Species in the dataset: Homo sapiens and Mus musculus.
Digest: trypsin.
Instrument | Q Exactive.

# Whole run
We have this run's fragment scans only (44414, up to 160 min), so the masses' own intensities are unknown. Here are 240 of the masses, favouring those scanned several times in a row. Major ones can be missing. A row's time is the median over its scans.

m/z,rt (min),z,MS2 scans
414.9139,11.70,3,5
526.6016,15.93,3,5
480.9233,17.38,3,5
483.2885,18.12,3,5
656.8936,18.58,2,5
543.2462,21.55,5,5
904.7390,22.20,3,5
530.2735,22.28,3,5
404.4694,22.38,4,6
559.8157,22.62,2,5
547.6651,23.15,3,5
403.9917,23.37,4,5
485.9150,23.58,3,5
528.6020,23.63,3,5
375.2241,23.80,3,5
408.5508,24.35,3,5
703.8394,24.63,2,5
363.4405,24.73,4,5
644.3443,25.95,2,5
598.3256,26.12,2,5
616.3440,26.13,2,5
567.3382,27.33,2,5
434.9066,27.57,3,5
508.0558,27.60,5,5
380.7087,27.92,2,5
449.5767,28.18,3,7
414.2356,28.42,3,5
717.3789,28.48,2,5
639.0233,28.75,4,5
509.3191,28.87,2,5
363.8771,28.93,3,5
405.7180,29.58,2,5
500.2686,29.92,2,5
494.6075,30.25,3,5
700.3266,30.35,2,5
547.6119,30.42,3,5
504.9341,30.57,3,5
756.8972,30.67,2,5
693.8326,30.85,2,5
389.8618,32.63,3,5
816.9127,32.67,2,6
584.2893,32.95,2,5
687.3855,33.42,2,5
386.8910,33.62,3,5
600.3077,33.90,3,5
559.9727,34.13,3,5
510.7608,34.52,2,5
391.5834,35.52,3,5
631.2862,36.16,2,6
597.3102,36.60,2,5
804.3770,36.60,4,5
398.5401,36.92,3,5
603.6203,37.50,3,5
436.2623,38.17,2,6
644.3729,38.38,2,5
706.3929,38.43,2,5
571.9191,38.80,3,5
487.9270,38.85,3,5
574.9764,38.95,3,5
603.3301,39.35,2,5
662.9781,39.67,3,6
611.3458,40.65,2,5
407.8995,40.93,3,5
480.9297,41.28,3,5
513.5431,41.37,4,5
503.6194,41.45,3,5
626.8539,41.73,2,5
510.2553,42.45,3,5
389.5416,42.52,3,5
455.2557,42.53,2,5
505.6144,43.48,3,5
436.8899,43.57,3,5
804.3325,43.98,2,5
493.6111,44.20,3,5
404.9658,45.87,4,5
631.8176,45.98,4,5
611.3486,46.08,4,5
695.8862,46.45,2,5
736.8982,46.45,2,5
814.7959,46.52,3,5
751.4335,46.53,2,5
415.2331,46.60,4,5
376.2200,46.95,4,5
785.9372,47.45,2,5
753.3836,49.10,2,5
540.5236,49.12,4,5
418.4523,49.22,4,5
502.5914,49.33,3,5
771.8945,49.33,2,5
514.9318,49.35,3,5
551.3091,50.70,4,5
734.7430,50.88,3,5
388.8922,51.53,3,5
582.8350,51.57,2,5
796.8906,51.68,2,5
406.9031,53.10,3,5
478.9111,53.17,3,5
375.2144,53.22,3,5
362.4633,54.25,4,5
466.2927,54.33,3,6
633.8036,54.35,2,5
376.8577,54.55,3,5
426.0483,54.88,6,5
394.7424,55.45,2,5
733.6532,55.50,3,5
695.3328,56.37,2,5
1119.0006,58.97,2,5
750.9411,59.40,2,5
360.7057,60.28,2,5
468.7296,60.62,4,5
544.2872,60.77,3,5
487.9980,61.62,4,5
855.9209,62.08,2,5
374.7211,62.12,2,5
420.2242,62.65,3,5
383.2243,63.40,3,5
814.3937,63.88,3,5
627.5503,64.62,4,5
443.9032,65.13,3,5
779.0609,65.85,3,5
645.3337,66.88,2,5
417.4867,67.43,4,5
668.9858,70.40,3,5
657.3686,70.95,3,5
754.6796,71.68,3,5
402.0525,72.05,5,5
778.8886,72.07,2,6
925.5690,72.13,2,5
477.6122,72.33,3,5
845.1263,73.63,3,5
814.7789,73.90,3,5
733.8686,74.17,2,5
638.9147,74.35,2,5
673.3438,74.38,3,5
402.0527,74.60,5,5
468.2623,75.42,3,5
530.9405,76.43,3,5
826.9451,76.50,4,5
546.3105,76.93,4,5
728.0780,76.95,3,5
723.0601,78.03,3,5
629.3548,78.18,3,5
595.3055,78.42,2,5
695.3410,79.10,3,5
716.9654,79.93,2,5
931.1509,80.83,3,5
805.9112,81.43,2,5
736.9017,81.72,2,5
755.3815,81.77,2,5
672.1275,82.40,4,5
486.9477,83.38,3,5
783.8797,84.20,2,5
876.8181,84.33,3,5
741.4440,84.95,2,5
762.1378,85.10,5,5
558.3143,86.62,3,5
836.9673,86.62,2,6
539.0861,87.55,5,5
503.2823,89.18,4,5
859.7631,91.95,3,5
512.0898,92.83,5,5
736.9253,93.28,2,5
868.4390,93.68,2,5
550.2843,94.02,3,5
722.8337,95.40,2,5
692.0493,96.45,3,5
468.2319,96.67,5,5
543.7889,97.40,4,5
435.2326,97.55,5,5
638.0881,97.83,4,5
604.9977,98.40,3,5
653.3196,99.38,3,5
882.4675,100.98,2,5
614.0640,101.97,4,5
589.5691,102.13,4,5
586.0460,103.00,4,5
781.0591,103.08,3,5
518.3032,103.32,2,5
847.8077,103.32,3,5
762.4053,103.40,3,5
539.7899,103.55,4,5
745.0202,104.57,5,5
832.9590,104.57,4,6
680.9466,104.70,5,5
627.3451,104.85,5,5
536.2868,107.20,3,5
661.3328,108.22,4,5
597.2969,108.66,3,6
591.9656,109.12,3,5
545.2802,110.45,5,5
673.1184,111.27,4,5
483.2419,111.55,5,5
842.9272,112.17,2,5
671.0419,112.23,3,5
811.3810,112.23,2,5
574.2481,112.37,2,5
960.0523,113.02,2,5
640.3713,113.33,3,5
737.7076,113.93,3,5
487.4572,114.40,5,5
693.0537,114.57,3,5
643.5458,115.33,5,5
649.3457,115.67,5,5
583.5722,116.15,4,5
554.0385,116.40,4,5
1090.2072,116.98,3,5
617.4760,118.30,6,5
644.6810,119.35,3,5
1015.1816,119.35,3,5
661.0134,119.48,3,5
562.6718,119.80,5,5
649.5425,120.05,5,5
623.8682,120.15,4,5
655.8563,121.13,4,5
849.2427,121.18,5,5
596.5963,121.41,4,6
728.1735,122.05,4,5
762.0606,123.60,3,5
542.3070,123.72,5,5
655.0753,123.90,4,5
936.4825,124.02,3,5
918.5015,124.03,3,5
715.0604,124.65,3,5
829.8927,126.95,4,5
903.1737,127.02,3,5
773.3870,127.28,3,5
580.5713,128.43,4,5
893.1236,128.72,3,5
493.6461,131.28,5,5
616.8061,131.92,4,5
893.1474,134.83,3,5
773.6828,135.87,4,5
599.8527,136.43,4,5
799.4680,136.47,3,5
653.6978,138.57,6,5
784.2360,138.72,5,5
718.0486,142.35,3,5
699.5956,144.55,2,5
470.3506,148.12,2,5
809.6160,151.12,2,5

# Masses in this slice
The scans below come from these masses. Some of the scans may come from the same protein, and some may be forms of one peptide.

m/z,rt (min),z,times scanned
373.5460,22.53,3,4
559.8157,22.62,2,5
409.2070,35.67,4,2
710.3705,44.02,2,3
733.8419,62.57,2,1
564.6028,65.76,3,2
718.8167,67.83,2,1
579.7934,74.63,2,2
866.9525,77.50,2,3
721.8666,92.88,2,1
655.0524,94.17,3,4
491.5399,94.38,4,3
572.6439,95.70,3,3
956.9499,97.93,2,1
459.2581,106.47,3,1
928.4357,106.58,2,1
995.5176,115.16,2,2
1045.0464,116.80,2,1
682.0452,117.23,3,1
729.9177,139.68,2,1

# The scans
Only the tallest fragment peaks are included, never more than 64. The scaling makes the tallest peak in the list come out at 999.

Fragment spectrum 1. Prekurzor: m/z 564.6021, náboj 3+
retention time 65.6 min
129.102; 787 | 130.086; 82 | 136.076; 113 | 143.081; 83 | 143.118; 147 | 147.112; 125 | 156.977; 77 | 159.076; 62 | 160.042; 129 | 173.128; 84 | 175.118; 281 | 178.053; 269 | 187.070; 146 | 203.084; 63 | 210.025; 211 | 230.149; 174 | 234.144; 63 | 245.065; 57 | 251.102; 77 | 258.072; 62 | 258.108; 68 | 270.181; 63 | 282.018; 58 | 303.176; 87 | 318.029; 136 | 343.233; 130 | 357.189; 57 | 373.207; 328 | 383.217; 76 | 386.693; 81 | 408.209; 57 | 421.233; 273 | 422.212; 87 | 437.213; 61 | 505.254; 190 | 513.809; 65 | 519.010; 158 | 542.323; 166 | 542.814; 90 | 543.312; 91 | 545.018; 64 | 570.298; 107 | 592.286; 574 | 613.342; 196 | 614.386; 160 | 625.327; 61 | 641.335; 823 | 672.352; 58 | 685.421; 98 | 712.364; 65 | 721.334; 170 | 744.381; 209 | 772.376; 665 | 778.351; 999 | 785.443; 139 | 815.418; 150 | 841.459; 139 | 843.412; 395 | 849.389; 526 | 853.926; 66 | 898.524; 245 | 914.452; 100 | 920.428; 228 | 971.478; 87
Matched peaks: 175.118 y1, 303.176 y2, 505.254 y4, 592.286 y5, 721.334 y6, 778.351 y7, 849.389 y8, 920.428 y9, 570.298 b6, 641.335 b7, 772.376 b8, 386.693 b8(2+), 843.412 b9, 422.212 b9(2+), 914.452 b10, 971.478 b11, 357.189 y3-NH3, 613.342 a7, 744.381 a8, 815.418 a9, 143.081 internal AA, 159.076 internal EG-CO, 187.070 internal EG, 203.084 internal AM, 258.108 internal AGE
Ranked matches:
#1 VREGGAAMAAGESMAQR	high
Protein: Oligoribonuclease, mitochondrial (REXO2, Q9Y3B8)

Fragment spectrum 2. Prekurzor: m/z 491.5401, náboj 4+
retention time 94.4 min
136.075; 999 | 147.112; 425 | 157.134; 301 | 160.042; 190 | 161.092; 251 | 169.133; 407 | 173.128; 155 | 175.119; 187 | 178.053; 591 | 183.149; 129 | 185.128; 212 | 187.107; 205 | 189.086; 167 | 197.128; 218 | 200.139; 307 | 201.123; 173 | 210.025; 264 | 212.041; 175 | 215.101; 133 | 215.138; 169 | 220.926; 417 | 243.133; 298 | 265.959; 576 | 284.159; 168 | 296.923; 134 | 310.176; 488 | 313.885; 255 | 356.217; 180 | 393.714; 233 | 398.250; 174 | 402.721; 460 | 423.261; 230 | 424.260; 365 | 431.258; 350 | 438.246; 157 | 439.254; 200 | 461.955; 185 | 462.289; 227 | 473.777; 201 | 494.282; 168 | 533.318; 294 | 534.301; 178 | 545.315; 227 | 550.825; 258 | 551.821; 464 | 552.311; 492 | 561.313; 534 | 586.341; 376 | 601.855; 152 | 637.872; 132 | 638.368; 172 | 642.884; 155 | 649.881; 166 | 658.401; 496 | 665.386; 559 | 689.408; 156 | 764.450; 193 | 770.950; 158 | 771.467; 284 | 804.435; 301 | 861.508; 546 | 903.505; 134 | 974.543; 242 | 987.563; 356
Matched peaks: 147.112 y1, 310.176 y2, 423.261 y3, 665.386 y5, 764.450 y6, 861.508 y7, 431.258 y7(2+), 637.872 y11(2+), 398.250 b3, 561.313 b4, 689.408 b5, 804.435 b6, 402.721 b6(2+), 903.505 b7, 974.543 b8, 551.821 b9(2+), 649.881 b11(2+), 770.950 b13(2+), 393.714 b6-H2O(2+), 533.318 a4, 169.133 internal PV-CO, 187.107 internal DV-CO, 197.128 internal PV, 200.139 internal AK, 215.101 internal DV, 215.138 internal IE-CO, 243.133 internal IE, 356.217 internal IEL, 439.254 internal PVIE, 136.075 immonium Y, 638.368 y11(2+) isotope
Ranked matches:
#1 LRQYKDVAKPVIELYK	high
Protein: Adenylate kinase 4, mitochondrial (AK4, P27144)

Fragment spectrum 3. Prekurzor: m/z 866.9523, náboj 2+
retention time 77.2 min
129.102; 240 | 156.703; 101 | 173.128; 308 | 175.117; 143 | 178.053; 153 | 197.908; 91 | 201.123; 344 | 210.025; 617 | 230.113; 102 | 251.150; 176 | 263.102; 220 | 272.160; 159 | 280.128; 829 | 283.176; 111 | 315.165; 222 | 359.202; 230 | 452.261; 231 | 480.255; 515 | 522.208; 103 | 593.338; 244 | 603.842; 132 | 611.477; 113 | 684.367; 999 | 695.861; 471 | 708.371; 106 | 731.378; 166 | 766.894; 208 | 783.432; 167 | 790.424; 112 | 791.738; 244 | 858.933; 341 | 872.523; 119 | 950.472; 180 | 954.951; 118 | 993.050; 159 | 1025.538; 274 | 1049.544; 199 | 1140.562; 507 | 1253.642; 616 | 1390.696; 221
Matched peaks: none made
Ranked matches: unknown

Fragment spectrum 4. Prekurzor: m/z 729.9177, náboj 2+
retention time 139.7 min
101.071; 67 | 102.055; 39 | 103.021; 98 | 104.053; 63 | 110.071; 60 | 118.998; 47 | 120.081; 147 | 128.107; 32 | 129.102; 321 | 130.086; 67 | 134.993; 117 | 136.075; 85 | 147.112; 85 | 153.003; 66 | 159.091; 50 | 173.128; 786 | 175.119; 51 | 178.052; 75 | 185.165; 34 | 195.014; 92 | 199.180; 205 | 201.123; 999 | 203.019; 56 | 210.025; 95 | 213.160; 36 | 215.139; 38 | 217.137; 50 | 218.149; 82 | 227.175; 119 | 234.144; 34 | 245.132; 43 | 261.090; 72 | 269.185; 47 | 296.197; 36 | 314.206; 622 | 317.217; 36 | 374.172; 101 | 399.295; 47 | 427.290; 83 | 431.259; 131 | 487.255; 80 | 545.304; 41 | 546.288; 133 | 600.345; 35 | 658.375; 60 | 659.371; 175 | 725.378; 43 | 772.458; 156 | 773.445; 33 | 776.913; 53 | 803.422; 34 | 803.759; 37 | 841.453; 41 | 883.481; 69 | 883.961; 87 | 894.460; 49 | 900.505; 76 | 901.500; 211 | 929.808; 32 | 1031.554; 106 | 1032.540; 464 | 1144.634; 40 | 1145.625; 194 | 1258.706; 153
Matched peaks: none made
Ranked matches: none found

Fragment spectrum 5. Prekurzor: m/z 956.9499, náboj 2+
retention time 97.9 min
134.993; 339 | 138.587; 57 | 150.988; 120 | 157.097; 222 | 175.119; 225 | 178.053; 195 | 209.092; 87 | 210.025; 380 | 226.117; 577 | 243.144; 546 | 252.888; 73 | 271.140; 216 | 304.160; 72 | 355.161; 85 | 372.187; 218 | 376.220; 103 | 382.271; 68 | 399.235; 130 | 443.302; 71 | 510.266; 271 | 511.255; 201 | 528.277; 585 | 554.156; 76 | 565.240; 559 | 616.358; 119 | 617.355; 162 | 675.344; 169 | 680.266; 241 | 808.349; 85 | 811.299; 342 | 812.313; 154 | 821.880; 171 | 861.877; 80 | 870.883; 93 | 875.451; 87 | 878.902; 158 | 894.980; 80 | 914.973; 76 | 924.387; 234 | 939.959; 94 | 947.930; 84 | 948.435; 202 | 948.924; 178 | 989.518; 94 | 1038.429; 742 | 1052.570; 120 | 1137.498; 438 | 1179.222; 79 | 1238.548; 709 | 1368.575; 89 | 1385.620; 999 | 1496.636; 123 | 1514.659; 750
Matched peaks: 175.119 y1, 304.160 y2, 565.240 y4, 680.266 y5, 811.299 y6, 924.387 y7, 1038.429 y8, 1137.498 y9, 1238.548 y10, 1385.620 y11, 1514.659 y12, 821.880 y13(2+), 878.902 y14(2+), 157.097 b2, 271.140 b3, 399.235 b4, 528.277 b5, 675.344 b6, 875.451 b8, 1368.575 y11-NH3, 1496.636 y12-H2O, 510.266 b5-H2O, 511.255 b5-NH3, 243.144 a3, 948.435 p-NH3(2+), 372.187 internal NKE
Ranked matches:
#1 GVNKEFTVNIMDTC(cam)ER	high
Protein: DnaJ homolog subfamily A member 3, mitochondrial (DNAJA3, Q96EY1)

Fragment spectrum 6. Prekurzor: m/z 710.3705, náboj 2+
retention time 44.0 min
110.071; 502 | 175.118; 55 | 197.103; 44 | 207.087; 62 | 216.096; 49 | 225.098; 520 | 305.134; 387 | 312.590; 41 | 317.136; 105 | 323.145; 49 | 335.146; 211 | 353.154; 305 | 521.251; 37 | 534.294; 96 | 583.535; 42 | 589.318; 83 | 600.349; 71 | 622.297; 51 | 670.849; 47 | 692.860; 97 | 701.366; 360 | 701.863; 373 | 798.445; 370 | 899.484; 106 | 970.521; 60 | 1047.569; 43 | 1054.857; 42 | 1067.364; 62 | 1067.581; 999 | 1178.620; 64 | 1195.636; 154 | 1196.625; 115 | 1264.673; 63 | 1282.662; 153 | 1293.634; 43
Matched peaks: 175.118 y1, 600.349 y5, 798.445 y7, 899.484 y8, 970.521 y9, 1067.581 y10, 534.294 y10(2+), 1195.636 y11, 1282.662 y12, 225.098 b2, 353.154 b3, 521.251 b5, 622.297 b6, 1178.620 y11-NH3, 589.318 y11-H2O(2+), 1264.673 y12-H2O, 207.087 b2-H2O, 335.146 b3-H2O, 197.103 a2, 701.366 p-H2O(2+), 701.863 p-NH3(2+), 216.096 internal SQ, 110.071 immonium H
Ranked matches:
#1 HSQPATPTPLQSR	high
Protein: PDZ and LIM domain protein 7 (PDLIM7, Q9NR12)

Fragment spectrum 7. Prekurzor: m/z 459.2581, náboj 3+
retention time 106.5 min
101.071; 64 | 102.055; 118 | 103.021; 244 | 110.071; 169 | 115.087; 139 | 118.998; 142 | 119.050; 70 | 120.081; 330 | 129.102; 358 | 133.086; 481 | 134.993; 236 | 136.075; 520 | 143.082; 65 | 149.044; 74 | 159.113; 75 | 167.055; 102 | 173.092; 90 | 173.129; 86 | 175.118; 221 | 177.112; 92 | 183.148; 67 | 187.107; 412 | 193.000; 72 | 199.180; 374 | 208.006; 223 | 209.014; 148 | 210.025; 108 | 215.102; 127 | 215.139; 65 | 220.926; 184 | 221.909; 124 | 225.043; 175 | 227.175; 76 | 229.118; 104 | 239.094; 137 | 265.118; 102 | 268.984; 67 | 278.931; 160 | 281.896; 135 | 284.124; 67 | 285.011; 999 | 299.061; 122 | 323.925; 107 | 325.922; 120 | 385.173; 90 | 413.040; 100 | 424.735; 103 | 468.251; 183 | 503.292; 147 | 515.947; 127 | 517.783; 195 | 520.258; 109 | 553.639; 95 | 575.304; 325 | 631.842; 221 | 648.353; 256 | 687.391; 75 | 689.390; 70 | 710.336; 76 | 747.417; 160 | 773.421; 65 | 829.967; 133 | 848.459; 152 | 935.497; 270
Matched peaks: 175.118 y1, 520.258 y4, 648.353 y5, 747.417 y6, 848.459 y7, 424.735 y7(2+), 935.497 y8, 468.251 y8(2+), 517.783 y9(2+), 575.304 y10(2+), 631.842 y11(2+), 227.175 b2, 199.180 a2, 102.055 immonium E
Ranked matches:
#1 IIDVSTVKELCR	high
Protein: Oligoribonuclease, mitochondrial (REXO2, Q9Y3B8)

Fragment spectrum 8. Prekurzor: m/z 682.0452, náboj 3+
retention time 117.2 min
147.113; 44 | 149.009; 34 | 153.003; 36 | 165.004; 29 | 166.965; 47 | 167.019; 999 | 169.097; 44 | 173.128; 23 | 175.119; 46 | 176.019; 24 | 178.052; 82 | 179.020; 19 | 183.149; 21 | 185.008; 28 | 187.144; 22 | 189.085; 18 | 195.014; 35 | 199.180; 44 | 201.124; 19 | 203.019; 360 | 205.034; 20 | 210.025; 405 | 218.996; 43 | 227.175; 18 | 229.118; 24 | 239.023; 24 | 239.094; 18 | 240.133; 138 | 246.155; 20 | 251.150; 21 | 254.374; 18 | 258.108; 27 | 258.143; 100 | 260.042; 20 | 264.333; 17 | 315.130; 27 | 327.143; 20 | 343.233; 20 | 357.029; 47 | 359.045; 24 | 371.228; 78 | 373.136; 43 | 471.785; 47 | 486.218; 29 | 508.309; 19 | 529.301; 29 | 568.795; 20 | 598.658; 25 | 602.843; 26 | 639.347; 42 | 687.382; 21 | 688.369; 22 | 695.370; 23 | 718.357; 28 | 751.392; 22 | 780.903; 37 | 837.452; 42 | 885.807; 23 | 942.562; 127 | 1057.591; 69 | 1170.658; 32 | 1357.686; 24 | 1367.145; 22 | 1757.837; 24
Matched peaks: 147.113 y1, 942.562 y9, 471.785 y9(2+), 1057.591 y10, 529.301 y10(2+), 780.903 y15(2+), 837.452 y16(2+), 258.143 b3, 371.228 b4, 201.124 y2-NH3, 240.133 b3-H2O, 343.233 a4
Ranked matches:
#1 GSLLIDSSTIDPAVSKELAK	fairly high
Protein: 3-hydroxyisobutyrate dehydrogenase, mitochondrial (HIBADH, P31937)

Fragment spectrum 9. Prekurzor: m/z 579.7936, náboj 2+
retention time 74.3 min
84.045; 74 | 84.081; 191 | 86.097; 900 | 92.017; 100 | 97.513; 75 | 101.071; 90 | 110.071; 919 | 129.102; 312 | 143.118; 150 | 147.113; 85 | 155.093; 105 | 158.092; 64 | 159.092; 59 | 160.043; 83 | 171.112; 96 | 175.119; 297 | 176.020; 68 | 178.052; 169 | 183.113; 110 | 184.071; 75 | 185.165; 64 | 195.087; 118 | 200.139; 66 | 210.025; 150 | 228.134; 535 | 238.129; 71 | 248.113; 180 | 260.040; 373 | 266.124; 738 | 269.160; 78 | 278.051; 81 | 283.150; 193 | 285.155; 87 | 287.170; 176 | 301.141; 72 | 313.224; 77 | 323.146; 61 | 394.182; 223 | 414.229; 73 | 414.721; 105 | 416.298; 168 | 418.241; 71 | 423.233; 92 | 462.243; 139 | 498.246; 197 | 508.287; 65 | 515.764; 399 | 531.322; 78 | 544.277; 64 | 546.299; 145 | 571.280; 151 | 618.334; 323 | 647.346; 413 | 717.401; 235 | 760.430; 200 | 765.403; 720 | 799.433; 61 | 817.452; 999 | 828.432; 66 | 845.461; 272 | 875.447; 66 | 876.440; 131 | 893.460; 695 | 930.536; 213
Matched peaks: 175.119 y1, 462.243 y3, 618.334 y5, 765.403 y6, 893.460 y7, 515.764 y8(2+), 544.277 y9(2+), 266.124 b3, 394.182 b4, 158.092 y1-NH3, 875.447 y7-H2O, 876.440 y7-NH3, 248.113 b3-H2O, 101.071 a2, 238.129 a3, 571.280 p-NH3(2+), 323.146 internal GHQ, 84.045 immonium Q-NH3, 110.071 immonium H, 159.092 immonium W
Ranked matches:
#1 AGHQFGVTWR	high
Protein: Small ribosomal subunit protein mS39 (PTCD3, Q96EY7)
Probably mixed in: AGVIGLTQTAAR (2+, m/z 579.34): 228.134 b3, 418.241 y4, 546.299 y5, 647.346 y6, 760.430 y7, 817.452 y8, 930.536 y9

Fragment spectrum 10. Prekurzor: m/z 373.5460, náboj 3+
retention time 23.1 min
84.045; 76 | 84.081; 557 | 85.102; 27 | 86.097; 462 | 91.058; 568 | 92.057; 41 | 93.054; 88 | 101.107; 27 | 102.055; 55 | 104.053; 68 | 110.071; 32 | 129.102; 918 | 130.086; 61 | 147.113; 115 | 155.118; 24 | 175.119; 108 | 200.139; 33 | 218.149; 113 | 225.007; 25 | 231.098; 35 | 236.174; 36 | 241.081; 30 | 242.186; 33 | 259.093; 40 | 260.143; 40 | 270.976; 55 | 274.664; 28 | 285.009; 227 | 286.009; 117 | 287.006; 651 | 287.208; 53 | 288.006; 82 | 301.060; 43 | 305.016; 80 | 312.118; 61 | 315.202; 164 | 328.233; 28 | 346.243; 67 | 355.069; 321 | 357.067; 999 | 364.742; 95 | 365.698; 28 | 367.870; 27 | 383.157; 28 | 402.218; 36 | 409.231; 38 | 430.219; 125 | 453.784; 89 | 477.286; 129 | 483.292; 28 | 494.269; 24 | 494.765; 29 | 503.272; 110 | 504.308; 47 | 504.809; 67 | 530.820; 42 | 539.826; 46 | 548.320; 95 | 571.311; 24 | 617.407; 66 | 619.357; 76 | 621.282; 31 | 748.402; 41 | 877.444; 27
Matched peaks: 147.113 y1, 218.149 y2, 346.243 y3, 477.286 y4, 548.320 y5, 274.664 y5(2+), 619.357 y6, 748.402 y7, 877.444 y8, 503.272 y9(2+), 242.186 b2, 571.311 b5, 129.102 y1-H2O, 130.086 y1-NH3, 200.139 y2-H2O, 328.233 y3-H2O, 365.698 y7-H2O(2+), 430.219 y8-H2O(2+), 494.269 y9-H2O(2+), 494.765 y9-NH3(2+), 367.870 p-NH3(3+), 402.218 internal AAMK, 84.045 immonium E-H2O, 84.081 immonium K-NH3, 86.097 immonium L/I, 101.107 immonium K, 102.055 immonium E, 104.053 immonium M
Ranked matches:
#1 LKEEAAMKAK	high
Protein: Protein FAM162A (FAM162A, Q96A26)

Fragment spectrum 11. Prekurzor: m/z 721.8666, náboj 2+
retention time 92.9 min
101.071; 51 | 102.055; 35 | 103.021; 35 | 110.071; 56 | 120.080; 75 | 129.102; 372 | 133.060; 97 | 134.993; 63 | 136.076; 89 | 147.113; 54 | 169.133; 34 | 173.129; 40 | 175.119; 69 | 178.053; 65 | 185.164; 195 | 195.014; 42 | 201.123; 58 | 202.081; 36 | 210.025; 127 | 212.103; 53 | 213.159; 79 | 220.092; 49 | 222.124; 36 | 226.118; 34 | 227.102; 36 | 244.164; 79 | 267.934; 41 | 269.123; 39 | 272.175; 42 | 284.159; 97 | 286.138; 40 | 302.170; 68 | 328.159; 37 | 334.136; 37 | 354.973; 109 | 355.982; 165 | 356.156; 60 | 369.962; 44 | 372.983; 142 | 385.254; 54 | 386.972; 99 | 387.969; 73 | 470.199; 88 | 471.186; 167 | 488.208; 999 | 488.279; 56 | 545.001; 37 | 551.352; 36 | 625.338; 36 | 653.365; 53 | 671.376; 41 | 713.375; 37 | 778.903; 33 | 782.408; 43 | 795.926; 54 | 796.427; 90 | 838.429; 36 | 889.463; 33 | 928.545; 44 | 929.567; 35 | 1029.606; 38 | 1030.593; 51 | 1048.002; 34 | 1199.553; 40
Matched peaks: 133.060 y1, 220.092 y2, 334.136 y4, 488.208 y6, 302.170 b3, 671.376 b7, 202.081 y2-H2O, 470.199 y6-H2O, 471.186 y6-NH3, 284.159 b3-H2O, 653.365 b7-H2O, 782.408 b9-NH3, 212.103 internal PGG, 269.123 internal PGGG, 356.156 internal PGGGS, 101.071 immonium Q
Ranked matches:
#1 TSIVQAAAGGVPGGGSN	fairly high
Protein: PDZ and LIM domain protein 7 (PDLIM7, Q9NR12)

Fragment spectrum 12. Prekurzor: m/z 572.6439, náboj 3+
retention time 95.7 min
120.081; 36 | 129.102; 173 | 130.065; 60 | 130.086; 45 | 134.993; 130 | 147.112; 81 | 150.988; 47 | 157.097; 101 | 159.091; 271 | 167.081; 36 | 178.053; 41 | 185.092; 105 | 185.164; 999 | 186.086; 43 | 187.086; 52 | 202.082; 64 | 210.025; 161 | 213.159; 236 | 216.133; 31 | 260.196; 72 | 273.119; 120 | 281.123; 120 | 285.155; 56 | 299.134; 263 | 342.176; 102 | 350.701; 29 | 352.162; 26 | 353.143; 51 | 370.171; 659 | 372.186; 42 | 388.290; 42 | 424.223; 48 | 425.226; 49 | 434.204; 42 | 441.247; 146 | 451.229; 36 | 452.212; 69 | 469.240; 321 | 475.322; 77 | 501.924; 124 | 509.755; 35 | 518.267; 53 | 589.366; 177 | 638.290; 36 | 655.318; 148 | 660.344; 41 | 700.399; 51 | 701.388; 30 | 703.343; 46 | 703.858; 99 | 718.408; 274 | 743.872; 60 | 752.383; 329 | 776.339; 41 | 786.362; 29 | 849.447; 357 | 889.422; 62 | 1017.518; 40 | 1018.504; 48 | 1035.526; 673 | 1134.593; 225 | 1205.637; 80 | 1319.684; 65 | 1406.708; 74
Matched peaks: 147.112 y1, 260.196 y2, 388.290 y3, 475.322 y4, 589.366 y5, 718.408 y6, 849.447 y7, 425.226 y7(2+), 1035.526 y8, 518.267 y8(2+), 1134.593 y9, 1205.637 y10, 1319.684 y11, 660.344 y11(2+), 1406.708 y12, 703.858 y12(2+), 752.383 y13(2+), 501.924 y13(3+), 213.159 b2, 129.102 y1-H2O, 130.086 y1-NH3, 700.399 y6-H2O, 350.701 y6-H2O(2+), 1017.518 y8-H2O, 1018.504 y8-NH3, 509.755 y8-NH3(2+), 743.872 y13-NH3(2+), 185.164 a2, 157.097 internal PS-CO, 167.081 internal PS-H2O, 185.092 internal PS, 186.086 internal NA, 202.082 internal SN, 216.133 internal SK, 273.119 internal SNA, 281.123 internal PSN-H2O, 285.155 internal NAV, 299.134 internal PSN, 370.171 internal PSNA, 372.186 internal SNAV, 469.240 internal PSNAV, 655.318 internal PSNAVW, 159.091 immonium W
Ranked matches:
#1 VLPSNAVWMENSKLK	high
Protein: Acyl-coenzyme A thioesterase 9, mitochondrial (ACOT9, Q9Y305)

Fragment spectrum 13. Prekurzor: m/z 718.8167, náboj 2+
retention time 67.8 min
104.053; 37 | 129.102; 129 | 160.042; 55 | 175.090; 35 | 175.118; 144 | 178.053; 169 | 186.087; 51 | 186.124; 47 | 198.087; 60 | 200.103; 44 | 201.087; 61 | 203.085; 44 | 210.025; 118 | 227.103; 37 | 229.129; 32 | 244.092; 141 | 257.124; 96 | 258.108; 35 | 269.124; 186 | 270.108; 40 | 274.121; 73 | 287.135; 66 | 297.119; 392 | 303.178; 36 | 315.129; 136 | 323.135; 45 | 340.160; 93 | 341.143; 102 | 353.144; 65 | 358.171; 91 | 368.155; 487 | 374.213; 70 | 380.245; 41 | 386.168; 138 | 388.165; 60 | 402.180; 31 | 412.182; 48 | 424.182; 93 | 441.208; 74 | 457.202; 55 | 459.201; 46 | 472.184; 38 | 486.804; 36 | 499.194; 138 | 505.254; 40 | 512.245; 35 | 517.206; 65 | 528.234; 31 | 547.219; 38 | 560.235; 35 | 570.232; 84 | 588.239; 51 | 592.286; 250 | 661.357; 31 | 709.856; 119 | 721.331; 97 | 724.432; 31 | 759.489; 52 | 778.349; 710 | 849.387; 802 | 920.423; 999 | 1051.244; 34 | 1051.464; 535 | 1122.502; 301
Compared with scan 1, this peptide measures about 255.17 Da lighter. The peaks in common include scan 1's y1, y2, y4, y5, y6, y7, y8 and y9. Shifted by that mass: scan 1's b6 to 315.129 (b4 here), b7 to 386.168 (b5 here), b8 to 517.206 (b6 here), b9 to 588.239 (b7 here).
Matched peaks: 175.118 y1, 303.178 y2, 374.213 y3, 505.254 y4, 592.286 y5, 721.331 y6, 778.349 y7, 849.387 y8, 920.423 y9, 1051.464 y10, 1122.502 y11, 244.092 b3, 315.129 b4, 386.168 b5, 517.206 b6, 588.239 b7, 297.119 b4-H2O, 368.155 b5-H2O, 499.194 b6-H2O, 570.232 b7-H2O, 287.135 a4, 358.171 a5, 175.090 internal AM-CO, 186.087 internal GGA, 200.103 internal AQ, 203.085 internal AM, 257.124 internal GGAA, 258.108 internal AGE, 274.121 internal AAM, 104.053 immonium M
Ranked matches:
#1 EGGAAMAAGESMAQR	high
Protein: Oligoribonuclease, mitochondrial (REXO2, Q9Y3B8)

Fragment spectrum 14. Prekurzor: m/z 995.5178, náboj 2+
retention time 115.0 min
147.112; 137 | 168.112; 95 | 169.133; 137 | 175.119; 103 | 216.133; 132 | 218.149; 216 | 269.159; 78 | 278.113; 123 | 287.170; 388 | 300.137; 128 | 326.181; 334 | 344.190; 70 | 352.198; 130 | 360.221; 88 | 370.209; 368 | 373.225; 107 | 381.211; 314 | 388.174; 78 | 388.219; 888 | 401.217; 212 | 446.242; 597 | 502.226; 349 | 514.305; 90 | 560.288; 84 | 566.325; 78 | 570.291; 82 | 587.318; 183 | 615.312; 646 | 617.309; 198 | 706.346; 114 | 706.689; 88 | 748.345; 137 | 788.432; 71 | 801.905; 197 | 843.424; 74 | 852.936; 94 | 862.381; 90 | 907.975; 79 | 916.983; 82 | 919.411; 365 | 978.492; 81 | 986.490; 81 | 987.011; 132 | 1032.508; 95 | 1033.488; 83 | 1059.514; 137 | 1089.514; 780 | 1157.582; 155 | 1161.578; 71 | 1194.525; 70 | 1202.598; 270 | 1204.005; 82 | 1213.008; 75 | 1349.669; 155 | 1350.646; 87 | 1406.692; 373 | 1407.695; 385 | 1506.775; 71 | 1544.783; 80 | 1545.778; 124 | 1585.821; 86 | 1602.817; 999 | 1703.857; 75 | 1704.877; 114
Matched peaks: 147.112 y1, 218.149 y2, 446.242 y4, 560.288 y5, 617.309 y6, 748.345 y7, 862.381 y8, 919.411 y9, 1089.514 y11, 1202.598 y12, 1349.669 y13, 1406.692 y14, 1602.817 y16, 801.905 y16(2+), 1703.857 y17, 287.170 b3, 388.219 b4, 788.432 b8, 1544.783 b16, 843.424 y17-H2O(2+), 907.975 y18-NH3(2+), 269.159 b3-H2O, 370.209 b4-H2O, 566.325 b6-H2O, 360.221 a4, 987.011 p-NH3(2+), 216.133 internal SK, 300.137 internal PMA, 401.217 internal PVGF, 514.305 internal PVGFI, 1407.695 y14 isotope, 1545.778 b16 isotope
Ranked matches:
#1 ASKTPVGFIGLGNMGNPMAK	high
Protein: 3-hydroxyisobutyrate dehydrogenase, mitochondrial (HIBADH, P31937)

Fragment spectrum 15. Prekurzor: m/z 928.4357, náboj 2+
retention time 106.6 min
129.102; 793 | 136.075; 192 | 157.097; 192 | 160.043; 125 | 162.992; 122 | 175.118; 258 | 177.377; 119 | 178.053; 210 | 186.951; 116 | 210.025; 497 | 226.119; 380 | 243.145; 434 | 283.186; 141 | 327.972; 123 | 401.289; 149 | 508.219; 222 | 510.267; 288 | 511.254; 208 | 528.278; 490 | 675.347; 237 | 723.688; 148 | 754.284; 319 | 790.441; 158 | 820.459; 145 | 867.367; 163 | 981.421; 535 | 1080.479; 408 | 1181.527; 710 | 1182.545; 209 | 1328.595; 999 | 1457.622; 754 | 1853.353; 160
Against scan 5, this peptide measures about 57.03 Da lighter. Shared peaks include scan 5's b2, b5, b6 and y1. Moved by the same mass: that scan's y4 to 508.219, y6 to 754.284, y7 to 867.367, y8 to 981.421, y9 to 1080.479.
Matched peaks: 175.118 y1, 508.219 y4, 754.284 y6, 867.367 y7, 981.421 y8, 1080.479 y9, 1181.527 y10, 1328.595 y11, 1457.622 y12, 157.097 b2, 528.278 b5, 675.347 b6, 510.267 b5-H2O, 511.254 b5-NH3, 129.102 a2, 243.145 a3
Ranked matches:
#1 GVNKEFTVNIMDTCER	high
Protein: DnaJ homolog subfamily A member 3, mitochondrial (DNAJA3, Q96EY1)

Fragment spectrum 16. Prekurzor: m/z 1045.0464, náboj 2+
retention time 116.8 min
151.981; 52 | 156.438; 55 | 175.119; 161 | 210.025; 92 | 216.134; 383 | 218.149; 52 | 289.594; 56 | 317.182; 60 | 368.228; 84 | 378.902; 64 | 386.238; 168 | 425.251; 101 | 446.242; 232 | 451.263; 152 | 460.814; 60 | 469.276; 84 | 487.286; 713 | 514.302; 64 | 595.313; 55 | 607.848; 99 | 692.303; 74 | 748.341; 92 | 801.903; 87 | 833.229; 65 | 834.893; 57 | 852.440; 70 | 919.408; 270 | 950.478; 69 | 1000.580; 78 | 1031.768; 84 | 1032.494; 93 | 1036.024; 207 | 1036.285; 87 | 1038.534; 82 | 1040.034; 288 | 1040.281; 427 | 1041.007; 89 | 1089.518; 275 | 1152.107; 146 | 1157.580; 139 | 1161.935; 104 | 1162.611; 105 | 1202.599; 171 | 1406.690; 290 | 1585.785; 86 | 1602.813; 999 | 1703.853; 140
Compared with scan 14, the neutral mass is about 99.06 Da heavier. Recurring here: that scan's y7, y9, y11, y12, y14, y16, y16(2+) and y17. Moved by the same mass: scan 14's b3 to 386.238 (b4 here), b4 to 487.286 (b5 here).
Matched peaks: 218.149 y2, 446.242 y4, 748.341 y7, 919.408 y9, 1032.494 y10, 1089.518 y11, 1202.599 y12, 1406.690 y14, 1602.813 y16, 801.903 y16(2+), 1703.853 y17, 852.440 y17(2+), 386.238 b4, 487.286 b5, 1000.580 b10, 1585.785 y16-NH3, 368.228 b4-H2O, 469.276 b5-H2O, 216.134 internal SK, 317.182 internal SKT, 514.302 internal PVGFI
Ranked matches:
#1 VASKTPVGFIGLGNMGNPMAK	high
Protein: 3-hydroxyisobutyrate dehydrogenase, mitochondrial (HIBADH, P31937)

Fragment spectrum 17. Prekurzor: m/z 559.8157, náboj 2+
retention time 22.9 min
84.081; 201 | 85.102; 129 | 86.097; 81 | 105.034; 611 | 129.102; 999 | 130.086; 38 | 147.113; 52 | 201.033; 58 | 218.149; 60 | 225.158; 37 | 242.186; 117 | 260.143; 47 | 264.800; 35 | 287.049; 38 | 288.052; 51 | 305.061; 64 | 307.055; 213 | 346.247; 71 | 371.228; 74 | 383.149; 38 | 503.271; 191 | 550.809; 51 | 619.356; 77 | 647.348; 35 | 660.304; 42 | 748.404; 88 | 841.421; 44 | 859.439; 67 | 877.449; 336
The same neutral mass as scan 10, at another charge and at about the same time. Shared peaks include scan 10's b2, y1, y2, y3, y6, y7, y8 and y9(2+).
Matched peaks: 147.113 y1, 218.149 y2, 346.247 y3, 619.356 y6, 748.404 y7, 877.449 y8, 503.271 y9(2+), 242.186 b2, 371.228 b3, 129.102 y1-H2O, 130.086 y1-NH3, 859.439 y8-H2O, 225.158 b2-NH3, 550.809 p-H2O(2+), 84.081 immonium K-NH3, 86.097 immonium L/I
Ranked matches:
#1 LKEEAAMKAK	high
Protein: Protein FAM162A (FAM162A, Q96A26)

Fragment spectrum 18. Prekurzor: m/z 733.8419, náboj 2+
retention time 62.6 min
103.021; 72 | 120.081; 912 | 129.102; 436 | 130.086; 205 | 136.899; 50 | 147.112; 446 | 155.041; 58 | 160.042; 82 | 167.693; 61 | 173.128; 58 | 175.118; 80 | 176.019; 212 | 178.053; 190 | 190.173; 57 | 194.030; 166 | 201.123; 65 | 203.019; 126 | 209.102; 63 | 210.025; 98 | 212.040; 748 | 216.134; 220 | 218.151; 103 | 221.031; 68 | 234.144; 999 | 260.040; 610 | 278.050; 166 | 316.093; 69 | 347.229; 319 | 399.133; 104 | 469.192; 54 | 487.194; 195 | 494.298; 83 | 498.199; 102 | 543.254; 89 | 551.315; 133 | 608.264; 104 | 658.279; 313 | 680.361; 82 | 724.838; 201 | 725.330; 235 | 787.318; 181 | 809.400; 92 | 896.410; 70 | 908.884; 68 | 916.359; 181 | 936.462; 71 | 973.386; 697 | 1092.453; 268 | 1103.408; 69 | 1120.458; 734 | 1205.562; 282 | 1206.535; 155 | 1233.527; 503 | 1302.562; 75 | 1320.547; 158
Matched peaks: 147.112 y1, 234.144 y2, 347.229 y3, 494.298 y4, 551.315 y5, 680.361 y6, 809.400 y7, 543.254 b5, 658.279 b6, 787.318 b7, 916.359 b8, 973.386 b9, 487.194 b9(2+), 1120.458 b10, 1233.527 b11, 1320.547 b12, 129.102 y1-H2O, 130.086 y1-NH3, 216.134 y2-H2O, 1103.408 b10-NH3, 608.264 b11-H2O(2+), 1302.562 b12-H2O, 1092.453 a10, 724.838 p-H2O(2+), 725.330 p-NH3(2+), 173.128 internal LS-CO, 201.123 internal LS, 120.081 immonium F
Ranked matches:
#1 REAGEDEEGFLSK	high
Protein: DnaJ homolog subfamily A member 3, mitochondrial (DNAJA3, Q96EY1)

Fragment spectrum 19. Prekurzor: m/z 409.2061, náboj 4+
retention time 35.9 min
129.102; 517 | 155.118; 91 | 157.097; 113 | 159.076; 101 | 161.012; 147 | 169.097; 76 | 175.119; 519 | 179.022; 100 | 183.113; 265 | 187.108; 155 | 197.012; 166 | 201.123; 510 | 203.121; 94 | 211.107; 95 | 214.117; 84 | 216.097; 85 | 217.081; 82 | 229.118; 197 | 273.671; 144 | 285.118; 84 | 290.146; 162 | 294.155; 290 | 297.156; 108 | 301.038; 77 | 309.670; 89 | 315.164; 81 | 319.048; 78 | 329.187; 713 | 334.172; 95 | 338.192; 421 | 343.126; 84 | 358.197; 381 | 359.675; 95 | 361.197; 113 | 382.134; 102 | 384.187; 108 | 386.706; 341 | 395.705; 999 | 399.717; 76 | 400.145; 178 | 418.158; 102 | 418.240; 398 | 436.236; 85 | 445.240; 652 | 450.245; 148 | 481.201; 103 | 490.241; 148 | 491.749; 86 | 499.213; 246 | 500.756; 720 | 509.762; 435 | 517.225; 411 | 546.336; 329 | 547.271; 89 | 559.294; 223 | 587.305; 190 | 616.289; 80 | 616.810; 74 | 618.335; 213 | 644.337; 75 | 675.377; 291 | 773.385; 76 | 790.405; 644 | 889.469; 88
Matched peaks: 175.119 y1, 675.377 y5, 338.192 y5(2+), 790.405 y6, 395.705 y6(2+), 329.187 y5-H2O(2+), 297.156 internal EGK-H2O, 315.164 internal EGK
Ranked matches:
#1 (ac)-TDSEGKLADKKDER	very low
#2 TDSEGK(ac)LADKKDER	very low
Protein: Msx2-interacting protein (Spen, A2ADB0, Mus musculus), if the peptide is right

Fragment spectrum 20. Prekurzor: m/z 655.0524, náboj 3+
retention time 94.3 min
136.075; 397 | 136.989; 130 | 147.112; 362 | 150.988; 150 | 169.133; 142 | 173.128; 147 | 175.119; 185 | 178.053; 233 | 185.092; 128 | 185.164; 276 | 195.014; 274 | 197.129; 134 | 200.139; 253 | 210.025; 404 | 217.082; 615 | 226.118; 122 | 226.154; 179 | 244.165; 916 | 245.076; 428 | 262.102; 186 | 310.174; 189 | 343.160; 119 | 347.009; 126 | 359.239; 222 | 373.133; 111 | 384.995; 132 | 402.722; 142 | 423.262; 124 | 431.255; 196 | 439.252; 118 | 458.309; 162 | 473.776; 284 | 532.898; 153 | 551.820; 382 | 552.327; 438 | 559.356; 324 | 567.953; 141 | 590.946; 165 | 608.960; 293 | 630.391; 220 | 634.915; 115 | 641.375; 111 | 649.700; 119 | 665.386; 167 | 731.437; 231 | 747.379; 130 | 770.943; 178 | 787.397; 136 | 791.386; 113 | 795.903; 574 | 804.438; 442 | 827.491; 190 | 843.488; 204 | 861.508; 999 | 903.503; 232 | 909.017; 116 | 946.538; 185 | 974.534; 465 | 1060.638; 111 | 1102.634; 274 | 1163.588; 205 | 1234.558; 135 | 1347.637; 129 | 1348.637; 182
Same neutral mass as scan 2, at another charge and at about the same time. The peaks in common include that scan's b9(2+), b13(2+), y1, y2, y3, y5, y7 and y7(2+).
Matched peaks: 147.112 y1, 310.174 y2, 423.262 y3, 665.386 y5, 861.508 y7, 431.255 y7(2+), 1060.638 y9, 804.438 b6, 402.722 b6(2+), 903.503 b7, 974.534 b8, 1102.634 b9, 551.820 b9(2+), 770.943 b13(2+), 827.491 b14(2+), 909.017 b15(2+), 843.488 y7-H2O, 641.375 b11-NH3(2+), 439.252 internal PVIE, 136.075 immonium Y, 552.327 b9(2+) isotope
Ranked matches:
#1 LRQYKDVAKPVIELYK	high
Protein: Adenylate kinase 4, mitochondrial (AK4, P27144)

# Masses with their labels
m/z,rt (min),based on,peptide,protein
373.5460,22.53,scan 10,LKEEAAMKAK,FAM162A
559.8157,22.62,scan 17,LKEEAAMKAK,FAM162A
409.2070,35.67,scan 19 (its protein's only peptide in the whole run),(ac)-TDSEGKLADKKDER (only a guess),"Spen, if the peptide is right (rests on one peptide)"
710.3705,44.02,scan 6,HSQPATPTPLQSR,PDLIM7
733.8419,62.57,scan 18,REAGEDEEGFLSK,DNAJA3
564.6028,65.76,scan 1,VREGGAAMAAGESMAQR,REXO2
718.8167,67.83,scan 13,EGGAAMAAGESMAQR,REXO2
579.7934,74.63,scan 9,AGHQFGVTWR,PTCD3
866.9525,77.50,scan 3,unassigned,-
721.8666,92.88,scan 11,TSIVQAAAGGVPGGGSN,PDLIM7
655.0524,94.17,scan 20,LRQYKDVAKPVIELYK,AK4
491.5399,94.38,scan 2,LRQYKDVAKPVIELYK,AK4
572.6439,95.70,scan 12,VLPSNAVWMENSKLK,ACOT9
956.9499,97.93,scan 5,GVNKEFTVNIMDTC(cam)ER,DNAJA3
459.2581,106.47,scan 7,IIDVSTVKELCR,REXO2
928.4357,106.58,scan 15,GVNKEFTVNIMDTCER,DNAJA3
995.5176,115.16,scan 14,ASKTPVGFIGLGNMGNPMAK,HIBADH
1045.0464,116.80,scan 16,VASKTPVGFIGLGNMGNPMAK,HIBADH
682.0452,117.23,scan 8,GSLLIDSSTIDPAVSKELAK,HIBADH
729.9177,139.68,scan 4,unassigned,-

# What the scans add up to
- Scans 1, 7 and 13: 3 peptides of Oligoribonuclease, mitochondrial (REXO2, Q9Y3B8). These scans cover residues 26-42 and 166-177 of its 237 residues.
- Scans 5, 15 and 18: 2 peptides of DnaJ homolog subfamily A member 3, mitochondrial (DNAJA3, Q96EY1). These scans cover residues 223-238 and 461-473 of its 480 residues.
- Scans 6 and 11: 2 peptides of PDZ and LIM domain protein 7 (PDLIM7, Q9NR12). These scans cover residues 246-275 of its 457 residues.
- Scans 8, 14 and 16: 3 peptides of 3-hydroxyisobutyrate dehydrogenase, mitochondrial (HIBADH, P31937). These scans cover residues 36-56 and 126-145 of its 336 residues.